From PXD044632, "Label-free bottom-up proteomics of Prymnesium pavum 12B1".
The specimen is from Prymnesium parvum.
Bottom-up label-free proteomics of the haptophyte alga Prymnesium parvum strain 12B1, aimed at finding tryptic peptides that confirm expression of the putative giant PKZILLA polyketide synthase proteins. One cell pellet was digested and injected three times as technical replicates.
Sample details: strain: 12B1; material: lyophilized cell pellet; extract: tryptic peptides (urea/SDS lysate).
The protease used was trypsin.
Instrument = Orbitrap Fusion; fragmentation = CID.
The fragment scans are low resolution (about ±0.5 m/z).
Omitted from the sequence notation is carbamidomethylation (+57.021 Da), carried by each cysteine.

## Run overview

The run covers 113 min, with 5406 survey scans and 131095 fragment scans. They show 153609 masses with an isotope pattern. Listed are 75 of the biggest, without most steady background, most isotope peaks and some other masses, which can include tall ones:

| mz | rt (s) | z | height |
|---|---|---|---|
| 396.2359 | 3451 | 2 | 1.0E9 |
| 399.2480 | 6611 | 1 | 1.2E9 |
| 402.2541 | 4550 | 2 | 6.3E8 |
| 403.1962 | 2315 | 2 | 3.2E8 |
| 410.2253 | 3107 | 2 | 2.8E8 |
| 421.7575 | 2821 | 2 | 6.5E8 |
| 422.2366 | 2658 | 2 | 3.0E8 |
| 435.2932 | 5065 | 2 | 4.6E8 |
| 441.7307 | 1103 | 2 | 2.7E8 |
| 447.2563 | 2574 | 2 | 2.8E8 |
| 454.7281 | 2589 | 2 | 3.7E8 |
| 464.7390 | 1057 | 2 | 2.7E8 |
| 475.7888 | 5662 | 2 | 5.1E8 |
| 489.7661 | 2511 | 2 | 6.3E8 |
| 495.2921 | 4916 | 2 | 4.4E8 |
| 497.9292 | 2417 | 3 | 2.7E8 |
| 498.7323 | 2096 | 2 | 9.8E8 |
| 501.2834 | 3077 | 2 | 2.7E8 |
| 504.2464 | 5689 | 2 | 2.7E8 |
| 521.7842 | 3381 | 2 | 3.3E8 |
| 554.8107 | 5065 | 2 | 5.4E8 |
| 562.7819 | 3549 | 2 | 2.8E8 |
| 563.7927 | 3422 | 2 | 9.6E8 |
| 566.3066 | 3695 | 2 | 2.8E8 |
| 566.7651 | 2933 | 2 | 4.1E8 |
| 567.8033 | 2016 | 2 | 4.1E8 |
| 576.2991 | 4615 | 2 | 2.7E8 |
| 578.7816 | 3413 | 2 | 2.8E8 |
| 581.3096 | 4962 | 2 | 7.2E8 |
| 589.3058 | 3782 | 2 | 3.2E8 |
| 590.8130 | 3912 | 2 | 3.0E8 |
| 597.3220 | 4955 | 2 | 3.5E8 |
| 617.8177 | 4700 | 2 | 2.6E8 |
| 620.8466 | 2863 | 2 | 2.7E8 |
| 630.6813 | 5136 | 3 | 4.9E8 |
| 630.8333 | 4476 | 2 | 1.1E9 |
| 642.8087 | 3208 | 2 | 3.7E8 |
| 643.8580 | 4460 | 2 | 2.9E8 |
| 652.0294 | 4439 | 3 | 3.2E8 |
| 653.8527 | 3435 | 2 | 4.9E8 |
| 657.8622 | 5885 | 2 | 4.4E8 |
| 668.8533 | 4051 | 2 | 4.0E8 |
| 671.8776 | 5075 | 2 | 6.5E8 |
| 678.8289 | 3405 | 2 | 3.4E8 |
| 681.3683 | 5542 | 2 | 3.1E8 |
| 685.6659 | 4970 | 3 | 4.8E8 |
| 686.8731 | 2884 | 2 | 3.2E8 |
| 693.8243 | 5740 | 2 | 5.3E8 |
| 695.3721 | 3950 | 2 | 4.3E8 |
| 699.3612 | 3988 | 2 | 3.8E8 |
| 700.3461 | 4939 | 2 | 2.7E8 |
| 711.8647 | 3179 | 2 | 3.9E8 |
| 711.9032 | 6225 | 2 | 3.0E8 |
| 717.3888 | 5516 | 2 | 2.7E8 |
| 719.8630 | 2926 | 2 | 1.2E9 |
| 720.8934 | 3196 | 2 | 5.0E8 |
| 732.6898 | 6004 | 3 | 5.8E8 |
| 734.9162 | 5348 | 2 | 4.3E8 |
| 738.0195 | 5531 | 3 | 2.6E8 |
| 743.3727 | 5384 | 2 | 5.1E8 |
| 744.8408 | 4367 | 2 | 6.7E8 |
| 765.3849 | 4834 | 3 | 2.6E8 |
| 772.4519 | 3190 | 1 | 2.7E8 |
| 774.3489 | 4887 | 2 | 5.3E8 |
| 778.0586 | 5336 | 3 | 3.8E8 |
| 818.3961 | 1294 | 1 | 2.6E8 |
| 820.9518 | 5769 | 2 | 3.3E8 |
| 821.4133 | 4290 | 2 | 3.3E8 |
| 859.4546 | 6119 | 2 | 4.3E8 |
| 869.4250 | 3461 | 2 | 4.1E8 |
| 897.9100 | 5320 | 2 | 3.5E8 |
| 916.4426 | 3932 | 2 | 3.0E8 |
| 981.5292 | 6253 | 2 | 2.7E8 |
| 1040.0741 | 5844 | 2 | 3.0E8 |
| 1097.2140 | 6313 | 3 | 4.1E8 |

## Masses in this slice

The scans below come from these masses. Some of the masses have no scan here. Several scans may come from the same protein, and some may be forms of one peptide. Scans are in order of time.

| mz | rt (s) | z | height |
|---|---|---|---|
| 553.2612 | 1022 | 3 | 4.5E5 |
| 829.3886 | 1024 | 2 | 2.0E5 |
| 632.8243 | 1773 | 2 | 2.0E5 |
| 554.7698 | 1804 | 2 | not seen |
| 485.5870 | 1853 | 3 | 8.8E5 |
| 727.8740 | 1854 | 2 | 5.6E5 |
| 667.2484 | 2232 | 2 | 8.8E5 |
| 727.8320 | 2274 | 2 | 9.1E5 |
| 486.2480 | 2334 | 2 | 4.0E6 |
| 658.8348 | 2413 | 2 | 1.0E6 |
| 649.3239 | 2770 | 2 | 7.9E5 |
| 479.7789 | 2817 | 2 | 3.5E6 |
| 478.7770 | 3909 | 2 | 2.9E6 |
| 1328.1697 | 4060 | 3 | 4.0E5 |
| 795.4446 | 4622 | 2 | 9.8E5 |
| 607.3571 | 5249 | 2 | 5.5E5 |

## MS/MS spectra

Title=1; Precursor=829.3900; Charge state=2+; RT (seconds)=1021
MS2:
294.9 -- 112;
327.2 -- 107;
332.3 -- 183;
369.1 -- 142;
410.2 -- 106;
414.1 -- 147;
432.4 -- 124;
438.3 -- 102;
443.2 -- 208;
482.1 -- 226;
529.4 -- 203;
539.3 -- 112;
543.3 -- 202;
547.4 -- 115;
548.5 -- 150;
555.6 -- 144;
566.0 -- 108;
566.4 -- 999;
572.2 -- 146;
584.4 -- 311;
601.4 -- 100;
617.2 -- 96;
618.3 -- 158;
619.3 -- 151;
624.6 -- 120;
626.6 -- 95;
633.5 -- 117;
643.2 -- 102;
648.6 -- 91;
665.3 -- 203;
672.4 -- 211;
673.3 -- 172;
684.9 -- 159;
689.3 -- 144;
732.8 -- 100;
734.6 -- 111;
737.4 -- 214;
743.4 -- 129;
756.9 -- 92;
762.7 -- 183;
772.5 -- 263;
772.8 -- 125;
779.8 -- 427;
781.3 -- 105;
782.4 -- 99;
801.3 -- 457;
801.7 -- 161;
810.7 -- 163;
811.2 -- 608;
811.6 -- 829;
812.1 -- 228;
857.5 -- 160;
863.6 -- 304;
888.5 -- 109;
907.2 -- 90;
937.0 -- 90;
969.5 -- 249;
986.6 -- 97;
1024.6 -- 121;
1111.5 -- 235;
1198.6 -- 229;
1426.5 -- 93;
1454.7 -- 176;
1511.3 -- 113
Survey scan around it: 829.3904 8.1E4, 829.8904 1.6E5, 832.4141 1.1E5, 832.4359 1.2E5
Peak identities:
y4 332.3
b5 543.3
y6 547.4
y7-17 601.4
y7 618.3
b6 or y8-17 672.4
y8 689.3
y9-17 743.4
b7 801.3
y10 857.5
b9 969.5
y11 986.6
b11 1111.5
b12 1198.6
b15 1454.7
Putative peptide: GRAEEEEPAAASQGAGK, near certain, 99%

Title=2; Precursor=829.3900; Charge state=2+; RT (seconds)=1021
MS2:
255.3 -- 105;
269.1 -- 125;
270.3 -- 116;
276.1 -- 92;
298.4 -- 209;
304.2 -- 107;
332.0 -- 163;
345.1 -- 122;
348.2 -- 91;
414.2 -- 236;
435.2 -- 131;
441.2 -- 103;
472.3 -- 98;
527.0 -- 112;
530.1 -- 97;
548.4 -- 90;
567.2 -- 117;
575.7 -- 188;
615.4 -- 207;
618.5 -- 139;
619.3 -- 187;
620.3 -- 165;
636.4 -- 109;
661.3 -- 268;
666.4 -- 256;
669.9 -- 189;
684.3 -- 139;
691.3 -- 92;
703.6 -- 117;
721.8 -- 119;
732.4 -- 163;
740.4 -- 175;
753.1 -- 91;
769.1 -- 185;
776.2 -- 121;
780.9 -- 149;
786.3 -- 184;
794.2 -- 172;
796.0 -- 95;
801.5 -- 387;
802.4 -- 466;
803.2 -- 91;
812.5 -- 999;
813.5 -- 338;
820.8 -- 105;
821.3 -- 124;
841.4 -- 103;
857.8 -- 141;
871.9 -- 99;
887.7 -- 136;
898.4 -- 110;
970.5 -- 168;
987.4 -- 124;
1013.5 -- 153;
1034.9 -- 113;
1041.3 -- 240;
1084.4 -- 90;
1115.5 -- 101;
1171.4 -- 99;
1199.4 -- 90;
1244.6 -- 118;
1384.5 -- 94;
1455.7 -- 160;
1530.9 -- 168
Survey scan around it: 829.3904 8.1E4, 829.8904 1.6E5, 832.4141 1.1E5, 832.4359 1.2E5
Peak identities:
y4 332.0
y8^2+ 345.1
b4 414.2
y7 618.5
b8 898.4
y12 1115.5
y13 1244.6
Putative peptide: GRAEEEEPAAASQGAGK, very likely, 90%

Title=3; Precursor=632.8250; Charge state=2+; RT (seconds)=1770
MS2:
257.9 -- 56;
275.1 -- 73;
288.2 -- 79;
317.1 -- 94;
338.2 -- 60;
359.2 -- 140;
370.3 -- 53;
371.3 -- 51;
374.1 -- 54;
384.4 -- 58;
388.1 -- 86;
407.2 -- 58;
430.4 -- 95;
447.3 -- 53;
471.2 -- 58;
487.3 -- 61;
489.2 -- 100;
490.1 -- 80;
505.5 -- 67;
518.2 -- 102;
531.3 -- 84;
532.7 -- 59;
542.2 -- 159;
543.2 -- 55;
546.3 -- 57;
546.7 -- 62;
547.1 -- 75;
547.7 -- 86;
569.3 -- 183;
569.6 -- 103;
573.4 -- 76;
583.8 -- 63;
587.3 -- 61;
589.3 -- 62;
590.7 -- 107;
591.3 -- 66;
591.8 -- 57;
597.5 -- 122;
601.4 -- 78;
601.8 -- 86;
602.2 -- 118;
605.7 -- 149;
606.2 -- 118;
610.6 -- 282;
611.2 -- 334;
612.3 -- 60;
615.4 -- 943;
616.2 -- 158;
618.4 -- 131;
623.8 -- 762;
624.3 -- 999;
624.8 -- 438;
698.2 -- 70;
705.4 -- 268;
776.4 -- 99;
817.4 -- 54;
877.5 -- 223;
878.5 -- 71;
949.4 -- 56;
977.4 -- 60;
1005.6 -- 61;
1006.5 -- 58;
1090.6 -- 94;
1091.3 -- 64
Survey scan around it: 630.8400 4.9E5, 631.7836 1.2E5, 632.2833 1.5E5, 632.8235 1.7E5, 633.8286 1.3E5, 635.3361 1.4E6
Peak identities:
y2 288.2
b4 317.1
y3 359.2
b5-18 370.3
b5 388.1
y4 430.4
b6-18 471.2
b6 489.2
y11^2+ 518.2
y5 531.3
b7-18 542.2
b7-18 isotope 543.2
y13^2+ 597.5
y6-17 601.4
y6 618.4
parent-18^2+ 623.8
y7 705.4
y8 776.4
b10-18 817.4
y9 877.5
b12 977.4
b13 1090.6
Putative peptide: ASASATASSTAAIR, near certain, 99%

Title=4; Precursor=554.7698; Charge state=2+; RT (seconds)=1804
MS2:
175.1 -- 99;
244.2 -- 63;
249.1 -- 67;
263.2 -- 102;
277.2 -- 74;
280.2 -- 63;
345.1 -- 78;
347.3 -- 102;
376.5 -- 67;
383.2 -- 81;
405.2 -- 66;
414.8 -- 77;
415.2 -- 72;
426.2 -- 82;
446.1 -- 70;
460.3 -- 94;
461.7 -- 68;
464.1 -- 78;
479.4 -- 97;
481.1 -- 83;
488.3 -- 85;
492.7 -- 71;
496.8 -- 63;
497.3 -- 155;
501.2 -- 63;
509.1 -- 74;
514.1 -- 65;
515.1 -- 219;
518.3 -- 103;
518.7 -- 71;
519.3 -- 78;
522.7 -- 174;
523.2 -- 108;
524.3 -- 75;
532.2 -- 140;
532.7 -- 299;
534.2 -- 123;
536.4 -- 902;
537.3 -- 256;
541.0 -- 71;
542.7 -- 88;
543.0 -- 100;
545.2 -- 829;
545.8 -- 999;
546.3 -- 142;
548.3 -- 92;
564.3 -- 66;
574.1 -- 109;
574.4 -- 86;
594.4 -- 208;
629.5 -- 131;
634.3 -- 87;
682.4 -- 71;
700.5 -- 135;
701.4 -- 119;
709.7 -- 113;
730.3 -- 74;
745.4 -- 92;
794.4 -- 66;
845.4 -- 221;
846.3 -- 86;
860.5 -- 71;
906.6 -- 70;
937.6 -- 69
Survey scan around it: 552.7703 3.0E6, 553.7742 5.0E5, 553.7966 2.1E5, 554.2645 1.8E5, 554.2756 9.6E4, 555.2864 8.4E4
Peak identities:
y1 175.1
y8^2+ 461.7
b5-18 497.3
b5 515.1
parent-18^2+ 545.8
y5 594.4
y7 794.4
Putative peptide: EGQSLGYAQR, near certain, 98%

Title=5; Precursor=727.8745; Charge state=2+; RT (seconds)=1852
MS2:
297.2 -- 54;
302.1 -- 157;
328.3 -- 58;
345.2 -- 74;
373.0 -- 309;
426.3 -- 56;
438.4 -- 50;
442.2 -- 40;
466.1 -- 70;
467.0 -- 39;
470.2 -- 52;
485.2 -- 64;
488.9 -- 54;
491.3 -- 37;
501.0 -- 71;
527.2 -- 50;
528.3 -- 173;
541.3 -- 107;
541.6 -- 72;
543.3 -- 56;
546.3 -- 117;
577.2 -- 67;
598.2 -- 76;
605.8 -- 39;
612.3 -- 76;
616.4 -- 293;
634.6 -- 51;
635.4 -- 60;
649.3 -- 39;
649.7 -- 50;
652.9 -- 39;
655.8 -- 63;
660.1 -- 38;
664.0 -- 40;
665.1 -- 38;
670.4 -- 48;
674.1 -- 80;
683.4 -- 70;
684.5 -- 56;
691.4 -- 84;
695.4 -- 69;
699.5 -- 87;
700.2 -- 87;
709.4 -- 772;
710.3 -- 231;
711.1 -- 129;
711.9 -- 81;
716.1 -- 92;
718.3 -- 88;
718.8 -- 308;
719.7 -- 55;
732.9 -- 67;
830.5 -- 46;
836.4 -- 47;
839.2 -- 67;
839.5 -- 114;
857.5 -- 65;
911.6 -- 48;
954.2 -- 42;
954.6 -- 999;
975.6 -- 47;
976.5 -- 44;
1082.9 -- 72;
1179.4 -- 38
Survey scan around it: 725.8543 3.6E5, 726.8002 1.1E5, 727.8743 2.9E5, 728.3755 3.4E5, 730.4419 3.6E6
Peak identities:
b3 302.1
a4 345.2
b4 373.0
y6 616.4
parent-18^2+ 718.8
b9 or y9-18 839.5
y9 857.5
y10 954.6
b11-18 975.6
Putative peptide: DADAKPAAVPGTVDK, near certain, 99%

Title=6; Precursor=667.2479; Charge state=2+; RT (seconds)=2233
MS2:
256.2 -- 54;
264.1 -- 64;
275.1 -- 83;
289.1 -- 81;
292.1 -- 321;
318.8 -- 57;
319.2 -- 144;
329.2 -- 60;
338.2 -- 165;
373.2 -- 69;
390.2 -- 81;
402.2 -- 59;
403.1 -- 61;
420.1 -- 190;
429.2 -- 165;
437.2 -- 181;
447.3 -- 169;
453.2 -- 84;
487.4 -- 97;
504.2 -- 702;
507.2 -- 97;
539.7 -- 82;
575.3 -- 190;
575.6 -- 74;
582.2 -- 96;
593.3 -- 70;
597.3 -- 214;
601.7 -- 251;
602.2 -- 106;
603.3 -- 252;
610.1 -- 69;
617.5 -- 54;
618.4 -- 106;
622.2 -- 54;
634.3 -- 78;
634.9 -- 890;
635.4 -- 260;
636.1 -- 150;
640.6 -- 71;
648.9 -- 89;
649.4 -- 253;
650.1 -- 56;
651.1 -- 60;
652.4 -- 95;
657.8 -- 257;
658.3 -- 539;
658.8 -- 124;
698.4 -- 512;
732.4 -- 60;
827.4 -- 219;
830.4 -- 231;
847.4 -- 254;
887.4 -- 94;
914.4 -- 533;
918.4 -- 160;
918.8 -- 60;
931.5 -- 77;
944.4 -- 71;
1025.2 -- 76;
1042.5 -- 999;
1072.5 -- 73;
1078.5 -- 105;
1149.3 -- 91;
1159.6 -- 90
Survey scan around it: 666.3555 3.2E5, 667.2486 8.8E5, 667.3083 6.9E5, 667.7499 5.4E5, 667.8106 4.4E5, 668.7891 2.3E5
Peak identities:
a2 264.1
b2 292.1
b3-18 402.2
b3-17 403.1
b3 420.1
y3 437.2
b4 507.2
y4 597.3
y9^2+ 601.7
parent-18^2+ 658.3
y5 698.4
y6 827.4
y7 914.4
y8 1042.5
Putative peptide: MCQSETCFDR, near certain, 99%

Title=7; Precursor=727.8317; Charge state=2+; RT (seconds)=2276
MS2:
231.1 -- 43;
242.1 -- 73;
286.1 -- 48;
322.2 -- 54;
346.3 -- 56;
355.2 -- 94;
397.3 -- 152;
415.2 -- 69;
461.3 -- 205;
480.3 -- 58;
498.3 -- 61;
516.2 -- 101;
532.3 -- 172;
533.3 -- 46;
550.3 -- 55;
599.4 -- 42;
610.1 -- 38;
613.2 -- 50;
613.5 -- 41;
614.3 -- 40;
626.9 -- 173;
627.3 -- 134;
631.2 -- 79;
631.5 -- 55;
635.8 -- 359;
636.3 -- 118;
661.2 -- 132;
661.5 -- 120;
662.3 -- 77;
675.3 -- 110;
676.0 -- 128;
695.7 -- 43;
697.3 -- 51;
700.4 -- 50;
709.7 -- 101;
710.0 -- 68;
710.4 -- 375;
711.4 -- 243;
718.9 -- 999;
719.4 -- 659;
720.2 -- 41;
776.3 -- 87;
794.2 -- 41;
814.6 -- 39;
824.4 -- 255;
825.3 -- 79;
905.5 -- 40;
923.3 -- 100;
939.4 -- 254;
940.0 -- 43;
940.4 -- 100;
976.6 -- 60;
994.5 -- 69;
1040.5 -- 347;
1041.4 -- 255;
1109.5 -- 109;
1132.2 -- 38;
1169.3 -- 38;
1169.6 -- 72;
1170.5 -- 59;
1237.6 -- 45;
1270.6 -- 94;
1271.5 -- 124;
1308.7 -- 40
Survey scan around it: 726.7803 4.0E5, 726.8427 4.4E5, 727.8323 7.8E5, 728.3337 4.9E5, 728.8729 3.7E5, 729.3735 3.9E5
Peak identities:
b3 286.1
y3 346.3
b4-18 397.3
b4 415.2
y4 461.3
b5-18 498.3
b5 516.2
y5 532.3
y5 isotope 533.3
b6-18 613.2
y11-18^2+ 626.9
b6 631.2
y11^2+ 635.8
y6 661.2
parent-18^2+ 718.9
b7-18 776.3
b7 794.2
y7 824.4
y7 isotope 825.3
b8-18 905.5
b8 923.3
y8 939.4
b9 994.5
y9 1040.5
y9 isotope 1041.4
b10 1109.5
b11 1237.6
y11 1270.6
Putative peptide: LATETDYEADQAK, near certain, 99%

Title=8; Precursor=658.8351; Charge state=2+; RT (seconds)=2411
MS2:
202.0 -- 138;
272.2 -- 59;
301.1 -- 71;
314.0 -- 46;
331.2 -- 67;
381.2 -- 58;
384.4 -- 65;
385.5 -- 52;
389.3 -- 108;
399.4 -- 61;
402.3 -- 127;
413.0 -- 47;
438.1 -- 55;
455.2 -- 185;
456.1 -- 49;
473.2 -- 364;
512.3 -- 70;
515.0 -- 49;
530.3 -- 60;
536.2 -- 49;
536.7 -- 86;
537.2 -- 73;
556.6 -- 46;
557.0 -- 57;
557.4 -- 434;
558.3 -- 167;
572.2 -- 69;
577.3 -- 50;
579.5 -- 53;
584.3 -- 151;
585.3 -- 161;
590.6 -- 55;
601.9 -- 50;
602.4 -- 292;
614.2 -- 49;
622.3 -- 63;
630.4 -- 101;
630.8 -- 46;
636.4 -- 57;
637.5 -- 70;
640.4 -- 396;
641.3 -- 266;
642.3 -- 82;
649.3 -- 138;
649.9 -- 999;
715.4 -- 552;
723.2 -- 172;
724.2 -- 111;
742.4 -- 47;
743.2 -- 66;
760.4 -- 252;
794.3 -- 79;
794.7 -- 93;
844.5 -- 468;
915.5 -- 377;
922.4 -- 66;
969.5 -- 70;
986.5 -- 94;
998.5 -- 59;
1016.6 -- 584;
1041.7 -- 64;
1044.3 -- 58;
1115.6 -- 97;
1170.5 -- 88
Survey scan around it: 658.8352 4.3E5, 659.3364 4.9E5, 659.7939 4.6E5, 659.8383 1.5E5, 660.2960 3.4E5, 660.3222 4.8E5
Peak identities:
b2 202.0
b3 301.1
b4-18 384.4
y3 389.3
b4 402.3
b5-18 455.2
b5-18 isotope 456.1
b5 473.2
y5 557.4
b6-18 584.3
b6-17 585.3
b6 602.4
parent-18^2+ 649.9
y7 715.4
b8-18 742.4
b8 760.4
y8 844.5
y9 915.5
y10-18 998.5
y10 1016.6
b11 1041.7
y11 1115.6
b12 1170.5
Putative peptide: SNVTAEGTPALEK, near certain, 99%

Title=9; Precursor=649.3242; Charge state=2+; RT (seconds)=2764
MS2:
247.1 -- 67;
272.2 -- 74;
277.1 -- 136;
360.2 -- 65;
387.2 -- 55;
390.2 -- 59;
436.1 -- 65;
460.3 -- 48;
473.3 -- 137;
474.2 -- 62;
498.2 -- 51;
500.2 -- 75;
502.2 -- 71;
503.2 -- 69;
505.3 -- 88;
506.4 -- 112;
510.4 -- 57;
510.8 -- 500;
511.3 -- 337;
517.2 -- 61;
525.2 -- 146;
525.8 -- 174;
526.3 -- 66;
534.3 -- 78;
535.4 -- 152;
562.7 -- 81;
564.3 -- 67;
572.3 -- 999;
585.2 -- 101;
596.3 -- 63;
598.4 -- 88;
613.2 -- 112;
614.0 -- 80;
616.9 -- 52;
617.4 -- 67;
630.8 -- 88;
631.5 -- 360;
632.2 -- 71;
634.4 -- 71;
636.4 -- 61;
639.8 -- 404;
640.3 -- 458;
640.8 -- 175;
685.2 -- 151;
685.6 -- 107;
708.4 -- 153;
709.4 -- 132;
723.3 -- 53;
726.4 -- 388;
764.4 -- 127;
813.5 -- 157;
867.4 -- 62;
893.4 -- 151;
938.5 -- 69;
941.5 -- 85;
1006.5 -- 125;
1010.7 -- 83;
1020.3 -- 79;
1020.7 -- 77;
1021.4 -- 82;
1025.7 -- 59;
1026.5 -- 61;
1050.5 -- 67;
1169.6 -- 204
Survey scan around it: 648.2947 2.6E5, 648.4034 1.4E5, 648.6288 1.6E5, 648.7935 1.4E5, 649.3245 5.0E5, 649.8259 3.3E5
Peak identities:
y3 360.2
y10^2+ 564.3
y5 572.3
b6-17 596.3
b6 613.2
parent-18^2+ 640.3
y6 685.2
b7-18 708.4
b7 726.4
y7 813.5
b9 938.5
y8 941.5
Putative peptide: GLGEQQLPDGQR, near certain, 99%

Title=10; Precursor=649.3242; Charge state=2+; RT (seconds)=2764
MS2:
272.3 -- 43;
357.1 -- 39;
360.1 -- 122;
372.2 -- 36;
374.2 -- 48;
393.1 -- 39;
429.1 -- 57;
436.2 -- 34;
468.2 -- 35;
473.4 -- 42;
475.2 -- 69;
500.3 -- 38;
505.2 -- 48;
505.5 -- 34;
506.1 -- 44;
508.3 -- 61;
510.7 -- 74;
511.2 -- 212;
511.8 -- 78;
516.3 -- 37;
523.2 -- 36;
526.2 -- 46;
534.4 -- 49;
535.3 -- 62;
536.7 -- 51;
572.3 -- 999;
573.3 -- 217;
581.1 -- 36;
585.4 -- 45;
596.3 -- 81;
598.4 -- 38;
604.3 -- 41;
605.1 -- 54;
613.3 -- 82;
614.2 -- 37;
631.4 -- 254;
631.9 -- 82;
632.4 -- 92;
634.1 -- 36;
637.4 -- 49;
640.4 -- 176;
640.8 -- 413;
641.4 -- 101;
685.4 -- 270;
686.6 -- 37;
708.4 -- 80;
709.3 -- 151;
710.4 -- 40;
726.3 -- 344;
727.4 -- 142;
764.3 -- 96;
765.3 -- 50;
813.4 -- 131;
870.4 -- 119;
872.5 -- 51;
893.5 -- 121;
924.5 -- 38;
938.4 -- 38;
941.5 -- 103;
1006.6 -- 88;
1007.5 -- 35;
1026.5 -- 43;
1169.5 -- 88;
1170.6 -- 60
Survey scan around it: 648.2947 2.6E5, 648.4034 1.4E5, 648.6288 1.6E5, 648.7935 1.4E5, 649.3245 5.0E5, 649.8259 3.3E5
Same precursor as scan 9 and at about the same time. The peaks in common include scan 9's b6, b7, b9, y3, y5, y6, y7 and y8.
Peak identities:
b4 357.1
y3 360.1
b5-17 468.2
y4 475.2
y5 572.3
y5 isotope 573.3
a6 585.4
b6-17 596.3
b6 613.3
b6 isotope 614.2
parent-18^2+ 640.8
y6 685.4
y6 isotope 686.6
b7-18 708.4
b7-17 709.3
b7-17 isotope 710.4
b7 726.3
b7 isotope 727.4
y7 813.4
y8-17 924.5
b9 938.4
y8 941.5
Putative peptide: GLGEQQLPDGQR, near certain, 99%

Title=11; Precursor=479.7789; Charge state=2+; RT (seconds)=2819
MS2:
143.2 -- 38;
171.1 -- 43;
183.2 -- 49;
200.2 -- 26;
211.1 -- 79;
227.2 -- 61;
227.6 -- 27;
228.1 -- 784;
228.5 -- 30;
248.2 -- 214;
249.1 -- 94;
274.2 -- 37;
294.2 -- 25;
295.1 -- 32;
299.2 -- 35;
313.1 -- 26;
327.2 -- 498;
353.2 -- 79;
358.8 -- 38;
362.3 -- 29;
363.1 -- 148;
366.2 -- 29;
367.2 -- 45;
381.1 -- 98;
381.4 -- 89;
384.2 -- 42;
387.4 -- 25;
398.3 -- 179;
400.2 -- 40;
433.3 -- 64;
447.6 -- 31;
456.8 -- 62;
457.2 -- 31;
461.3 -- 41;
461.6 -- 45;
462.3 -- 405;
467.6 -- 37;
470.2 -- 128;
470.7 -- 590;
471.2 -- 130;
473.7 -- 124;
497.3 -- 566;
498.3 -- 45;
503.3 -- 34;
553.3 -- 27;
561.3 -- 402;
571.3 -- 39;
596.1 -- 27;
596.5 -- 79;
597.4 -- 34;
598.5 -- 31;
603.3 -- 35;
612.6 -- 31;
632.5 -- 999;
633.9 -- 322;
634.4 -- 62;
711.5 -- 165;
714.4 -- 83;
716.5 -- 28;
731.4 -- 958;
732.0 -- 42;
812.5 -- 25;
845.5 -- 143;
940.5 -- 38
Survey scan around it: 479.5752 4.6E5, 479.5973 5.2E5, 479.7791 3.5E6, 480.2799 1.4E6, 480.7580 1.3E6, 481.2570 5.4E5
Peak identities:
a2 200.2
b2-17 211.1
b2 228.1
y2 248.2
a3 299.2
b3 327.2
y3 363.1
b4 398.3
y4 462.3
parent-18^2+ 470.7
b5 497.3
b5 isotope 498.3
y5 561.3
b6 596.5
b6 isotope 597.4
y6 632.5
b7 711.5
y7-17 714.4
y7 731.4
b8 812.5
y8 845.5
Putative peptide: INVAVVDTK, near certain, 99%

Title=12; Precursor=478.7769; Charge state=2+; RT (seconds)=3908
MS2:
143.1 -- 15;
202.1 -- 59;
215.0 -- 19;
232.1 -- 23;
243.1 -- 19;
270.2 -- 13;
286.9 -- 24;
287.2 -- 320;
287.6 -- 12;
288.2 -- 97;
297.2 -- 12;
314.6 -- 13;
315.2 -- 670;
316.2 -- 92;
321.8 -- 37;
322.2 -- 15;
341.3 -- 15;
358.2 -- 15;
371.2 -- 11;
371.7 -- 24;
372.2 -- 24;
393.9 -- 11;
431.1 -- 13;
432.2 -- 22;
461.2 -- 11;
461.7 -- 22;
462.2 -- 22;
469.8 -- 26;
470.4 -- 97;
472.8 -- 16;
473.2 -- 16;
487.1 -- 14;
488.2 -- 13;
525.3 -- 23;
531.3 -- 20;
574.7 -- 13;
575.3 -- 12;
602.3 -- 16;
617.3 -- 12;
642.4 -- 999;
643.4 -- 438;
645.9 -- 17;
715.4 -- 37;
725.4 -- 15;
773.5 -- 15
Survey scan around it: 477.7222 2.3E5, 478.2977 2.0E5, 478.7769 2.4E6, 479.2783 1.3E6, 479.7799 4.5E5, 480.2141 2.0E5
Peak identities:
b3 202.1
y2 232.1
a4 287.2
b4 315.2
y6^2+ 321.8
y4 432.2
parent-18^2+ 469.8
b6 525.3
y6 642.4
y6 isotope 643.4
Putative peptide: SGGIPISIGR, very likely, 90%

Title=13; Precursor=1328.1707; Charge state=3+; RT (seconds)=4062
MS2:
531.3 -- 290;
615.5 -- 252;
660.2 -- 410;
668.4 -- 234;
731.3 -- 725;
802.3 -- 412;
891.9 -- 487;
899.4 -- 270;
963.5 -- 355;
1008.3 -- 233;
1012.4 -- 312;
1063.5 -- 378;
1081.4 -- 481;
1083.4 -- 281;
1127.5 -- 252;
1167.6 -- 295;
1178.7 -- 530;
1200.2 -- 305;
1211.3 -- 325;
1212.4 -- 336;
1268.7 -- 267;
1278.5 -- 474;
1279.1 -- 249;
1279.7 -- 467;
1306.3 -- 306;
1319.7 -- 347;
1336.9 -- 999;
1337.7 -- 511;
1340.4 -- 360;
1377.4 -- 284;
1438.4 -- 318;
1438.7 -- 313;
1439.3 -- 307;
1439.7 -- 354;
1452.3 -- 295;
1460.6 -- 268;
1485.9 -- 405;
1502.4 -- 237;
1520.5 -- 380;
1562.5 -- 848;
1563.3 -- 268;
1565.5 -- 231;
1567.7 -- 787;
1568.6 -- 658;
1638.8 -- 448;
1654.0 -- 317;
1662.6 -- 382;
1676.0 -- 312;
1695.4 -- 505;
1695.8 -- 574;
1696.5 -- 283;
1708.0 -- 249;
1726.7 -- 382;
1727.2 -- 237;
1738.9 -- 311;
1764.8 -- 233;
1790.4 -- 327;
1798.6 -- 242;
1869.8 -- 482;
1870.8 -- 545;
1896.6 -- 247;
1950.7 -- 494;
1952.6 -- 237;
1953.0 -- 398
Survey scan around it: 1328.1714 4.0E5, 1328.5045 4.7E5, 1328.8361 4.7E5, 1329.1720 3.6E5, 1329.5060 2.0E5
Peak identities:
y5 531.3
y6 660.2
y7 731.3
y8 802.3
y17^2+ 891.9
y19-18^2+ or y19-17^2+ 1008.3
b9 1012.4
y10 1063.5
y20^2+ 1081.4
b10 1127.5
y23^2+ 1211.3
y24^2+ 1268.7
y12 1278.5
y13 1438.4
b26^2+ 1460.6
y27^2+ 1485.9
b27-18^2+ or b27-17^2+ 1502.4
b13 1562.5
b13 isotope 1563.3
y14 1567.7
y14 isotope 1568.6
y15 1638.8
b30^2+ 1662.6
y16 1695.8
b31^2+ 1726.7
y17-18 1764.8
y32^2+ 1798.6
y18 1869.8
y18 isotope 1870.8
b17 1950.7
Putative peptide: SSLVNDHVCDCCDGSDEYSSGAECTNTCAAEGEVAR, near certain, 99%

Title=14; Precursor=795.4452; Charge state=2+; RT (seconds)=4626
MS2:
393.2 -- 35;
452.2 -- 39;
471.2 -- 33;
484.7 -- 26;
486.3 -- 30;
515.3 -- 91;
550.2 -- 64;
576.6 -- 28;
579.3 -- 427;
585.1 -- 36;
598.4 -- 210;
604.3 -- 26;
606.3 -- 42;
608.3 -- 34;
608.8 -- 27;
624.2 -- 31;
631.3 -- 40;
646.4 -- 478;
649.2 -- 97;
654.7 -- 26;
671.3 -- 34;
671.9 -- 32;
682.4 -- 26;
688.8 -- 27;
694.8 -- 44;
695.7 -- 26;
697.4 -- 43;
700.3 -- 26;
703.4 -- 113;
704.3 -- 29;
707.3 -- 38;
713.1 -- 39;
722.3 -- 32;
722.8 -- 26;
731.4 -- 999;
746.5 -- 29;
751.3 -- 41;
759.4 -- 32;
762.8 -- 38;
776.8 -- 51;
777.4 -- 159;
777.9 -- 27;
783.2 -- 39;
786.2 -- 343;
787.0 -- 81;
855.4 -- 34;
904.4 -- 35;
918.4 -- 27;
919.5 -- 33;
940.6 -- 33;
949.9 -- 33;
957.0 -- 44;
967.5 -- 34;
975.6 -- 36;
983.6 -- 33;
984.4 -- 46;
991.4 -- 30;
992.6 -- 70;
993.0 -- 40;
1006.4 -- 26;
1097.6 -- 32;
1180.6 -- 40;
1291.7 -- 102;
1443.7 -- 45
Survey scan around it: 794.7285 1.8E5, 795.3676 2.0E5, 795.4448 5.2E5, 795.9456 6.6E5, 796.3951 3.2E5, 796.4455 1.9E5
Peak identities:
y6 598.4
b6 606.3
y13^2+ 646.4
y7 697.4
y14^2+ 703.4
parent-18^2+ 786.2
y9 855.4
y10-17 967.5
b10-17 975.6
y10 984.4
b10 992.6
y11 1097.6
y13 1291.7
b15 1443.7
Putative peptide: ALNPPIESAVPSPVAK, near certain, 99%

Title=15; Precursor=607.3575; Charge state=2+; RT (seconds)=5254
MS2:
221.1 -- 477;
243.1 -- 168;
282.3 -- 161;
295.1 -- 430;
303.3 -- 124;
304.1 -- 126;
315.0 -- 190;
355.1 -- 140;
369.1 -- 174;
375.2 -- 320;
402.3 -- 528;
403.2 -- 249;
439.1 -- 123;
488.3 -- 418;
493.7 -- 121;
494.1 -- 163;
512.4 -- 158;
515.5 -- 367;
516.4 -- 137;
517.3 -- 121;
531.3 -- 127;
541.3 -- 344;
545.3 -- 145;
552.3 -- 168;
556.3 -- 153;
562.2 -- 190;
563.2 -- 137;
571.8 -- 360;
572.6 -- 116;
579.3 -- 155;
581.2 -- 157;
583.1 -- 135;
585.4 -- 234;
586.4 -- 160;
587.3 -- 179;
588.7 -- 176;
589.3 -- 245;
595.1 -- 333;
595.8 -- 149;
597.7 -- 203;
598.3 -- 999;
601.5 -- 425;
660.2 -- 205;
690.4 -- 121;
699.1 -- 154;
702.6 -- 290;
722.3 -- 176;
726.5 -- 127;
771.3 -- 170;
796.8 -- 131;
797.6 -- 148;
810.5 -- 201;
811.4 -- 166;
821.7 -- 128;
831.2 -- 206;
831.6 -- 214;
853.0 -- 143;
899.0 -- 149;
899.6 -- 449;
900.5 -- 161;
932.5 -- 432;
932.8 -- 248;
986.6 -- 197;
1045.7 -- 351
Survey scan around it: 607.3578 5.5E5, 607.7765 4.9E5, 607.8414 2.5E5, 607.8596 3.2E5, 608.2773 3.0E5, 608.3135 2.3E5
Peak identities:
b3 282.3
y3 375.2
y4 488.3
b5 512.4
y10^2+ 571.8
parent-18^2+ 598.3
y5 601.5
y6 702.6
b7 726.5
y7 831.6
y8 932.5
y9 1045.7
Putative peptide: APLTETLLLSR, near certain, 99%

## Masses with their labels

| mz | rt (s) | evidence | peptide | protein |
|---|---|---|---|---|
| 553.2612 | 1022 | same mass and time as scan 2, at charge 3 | GRAEEEEPAAASQGAGK | Centrosomal protein of 19 kDa (A0AB34JI83) |
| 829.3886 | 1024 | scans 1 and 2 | GRAEEEEPAAASQGAGK | Centrosomal protein of 19 kDa (A0AB34JI83) |
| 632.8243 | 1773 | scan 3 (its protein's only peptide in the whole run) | ASASATASSTAAIR | UDENN domain-containing protein (A0AB34J2P7) (rests on one peptide) |
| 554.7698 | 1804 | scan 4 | EGQSLGYAQR | Nucleoside diphosphate kinase-like domain-containing protein (A0AB34JIX4) |
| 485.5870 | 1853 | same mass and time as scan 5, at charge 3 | DADAKPAAVPGTVDK | ShKT domain-containing protein (A0AB34JHW3) |
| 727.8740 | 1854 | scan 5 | DADAKPAAVPGTVDK | ShKT domain-containing protein (A0AB34JHW3) |
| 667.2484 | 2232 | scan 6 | MCQSETCFDR | ShKT domain-containing protein (A0AB34JHW3) |
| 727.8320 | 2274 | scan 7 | LATETDYEADQAK | 1,3-beta-glucan synthase (A0AB34J8K4) |
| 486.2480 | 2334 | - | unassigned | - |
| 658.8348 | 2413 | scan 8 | SNVTAEGTPALEK | Centrosomal protein of 19 kDa (A0AB34JI83) |
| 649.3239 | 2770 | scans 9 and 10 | GLGEQQLPDGQR | THO complex subunit 2 (A0AB34JRK9) |
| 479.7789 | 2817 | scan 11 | INVAVVDTK | Thioredoxin domain-containing protein (A0AB34J1A0) |
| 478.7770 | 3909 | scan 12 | SGGIPISIGR | Glucosidase 2 subunit beta (A0AB34JAX5) |
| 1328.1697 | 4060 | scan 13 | SSLVNDHVCDCCDGSDEYSSGAECTNTCAAEGEVAR | Glucosidase 2 subunit beta (A0AB34JAX5) |
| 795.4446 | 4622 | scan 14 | ALNPPIESAVPSPVAK | Glucosidase 2 subunit beta (A0AB34JAX5) |
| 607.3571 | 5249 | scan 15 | APLTETLLLSR | Nucleoside diphosphate kinase-like domain-containing protein (A0AB34JIX4) |

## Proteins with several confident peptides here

- Scans 1, 2 and 8: 2 peptides of Centrosomal protein of 19 kDa (AB1Y20_022520, A0AB34JI83). These scans cover residues 213-225 and 297-313 of its 668 residues.
- Scans 4 and 15: 2 peptides of Nucleoside diphosphate kinase-like domain-containing protein (AB1Y20_022286, A0AB34JIX4). These scans cover residues 766-776 and 843-852 of its 911 residues.
- Scans 5 and 6: 2 peptides of ShKT domain-containing protein (AB1Y20_022548, A0AB34JHW3). These scans cover residues 180-189 and 241-255 of its 355 residues.
- Scans 12, 13 and 14: 3 peptides of Glucosidase 2 subunit beta (AB1Y20_003050, A0AB34JAX5). These scans cover residues 97-132, 222-237 and 577-586 of its 670 residues.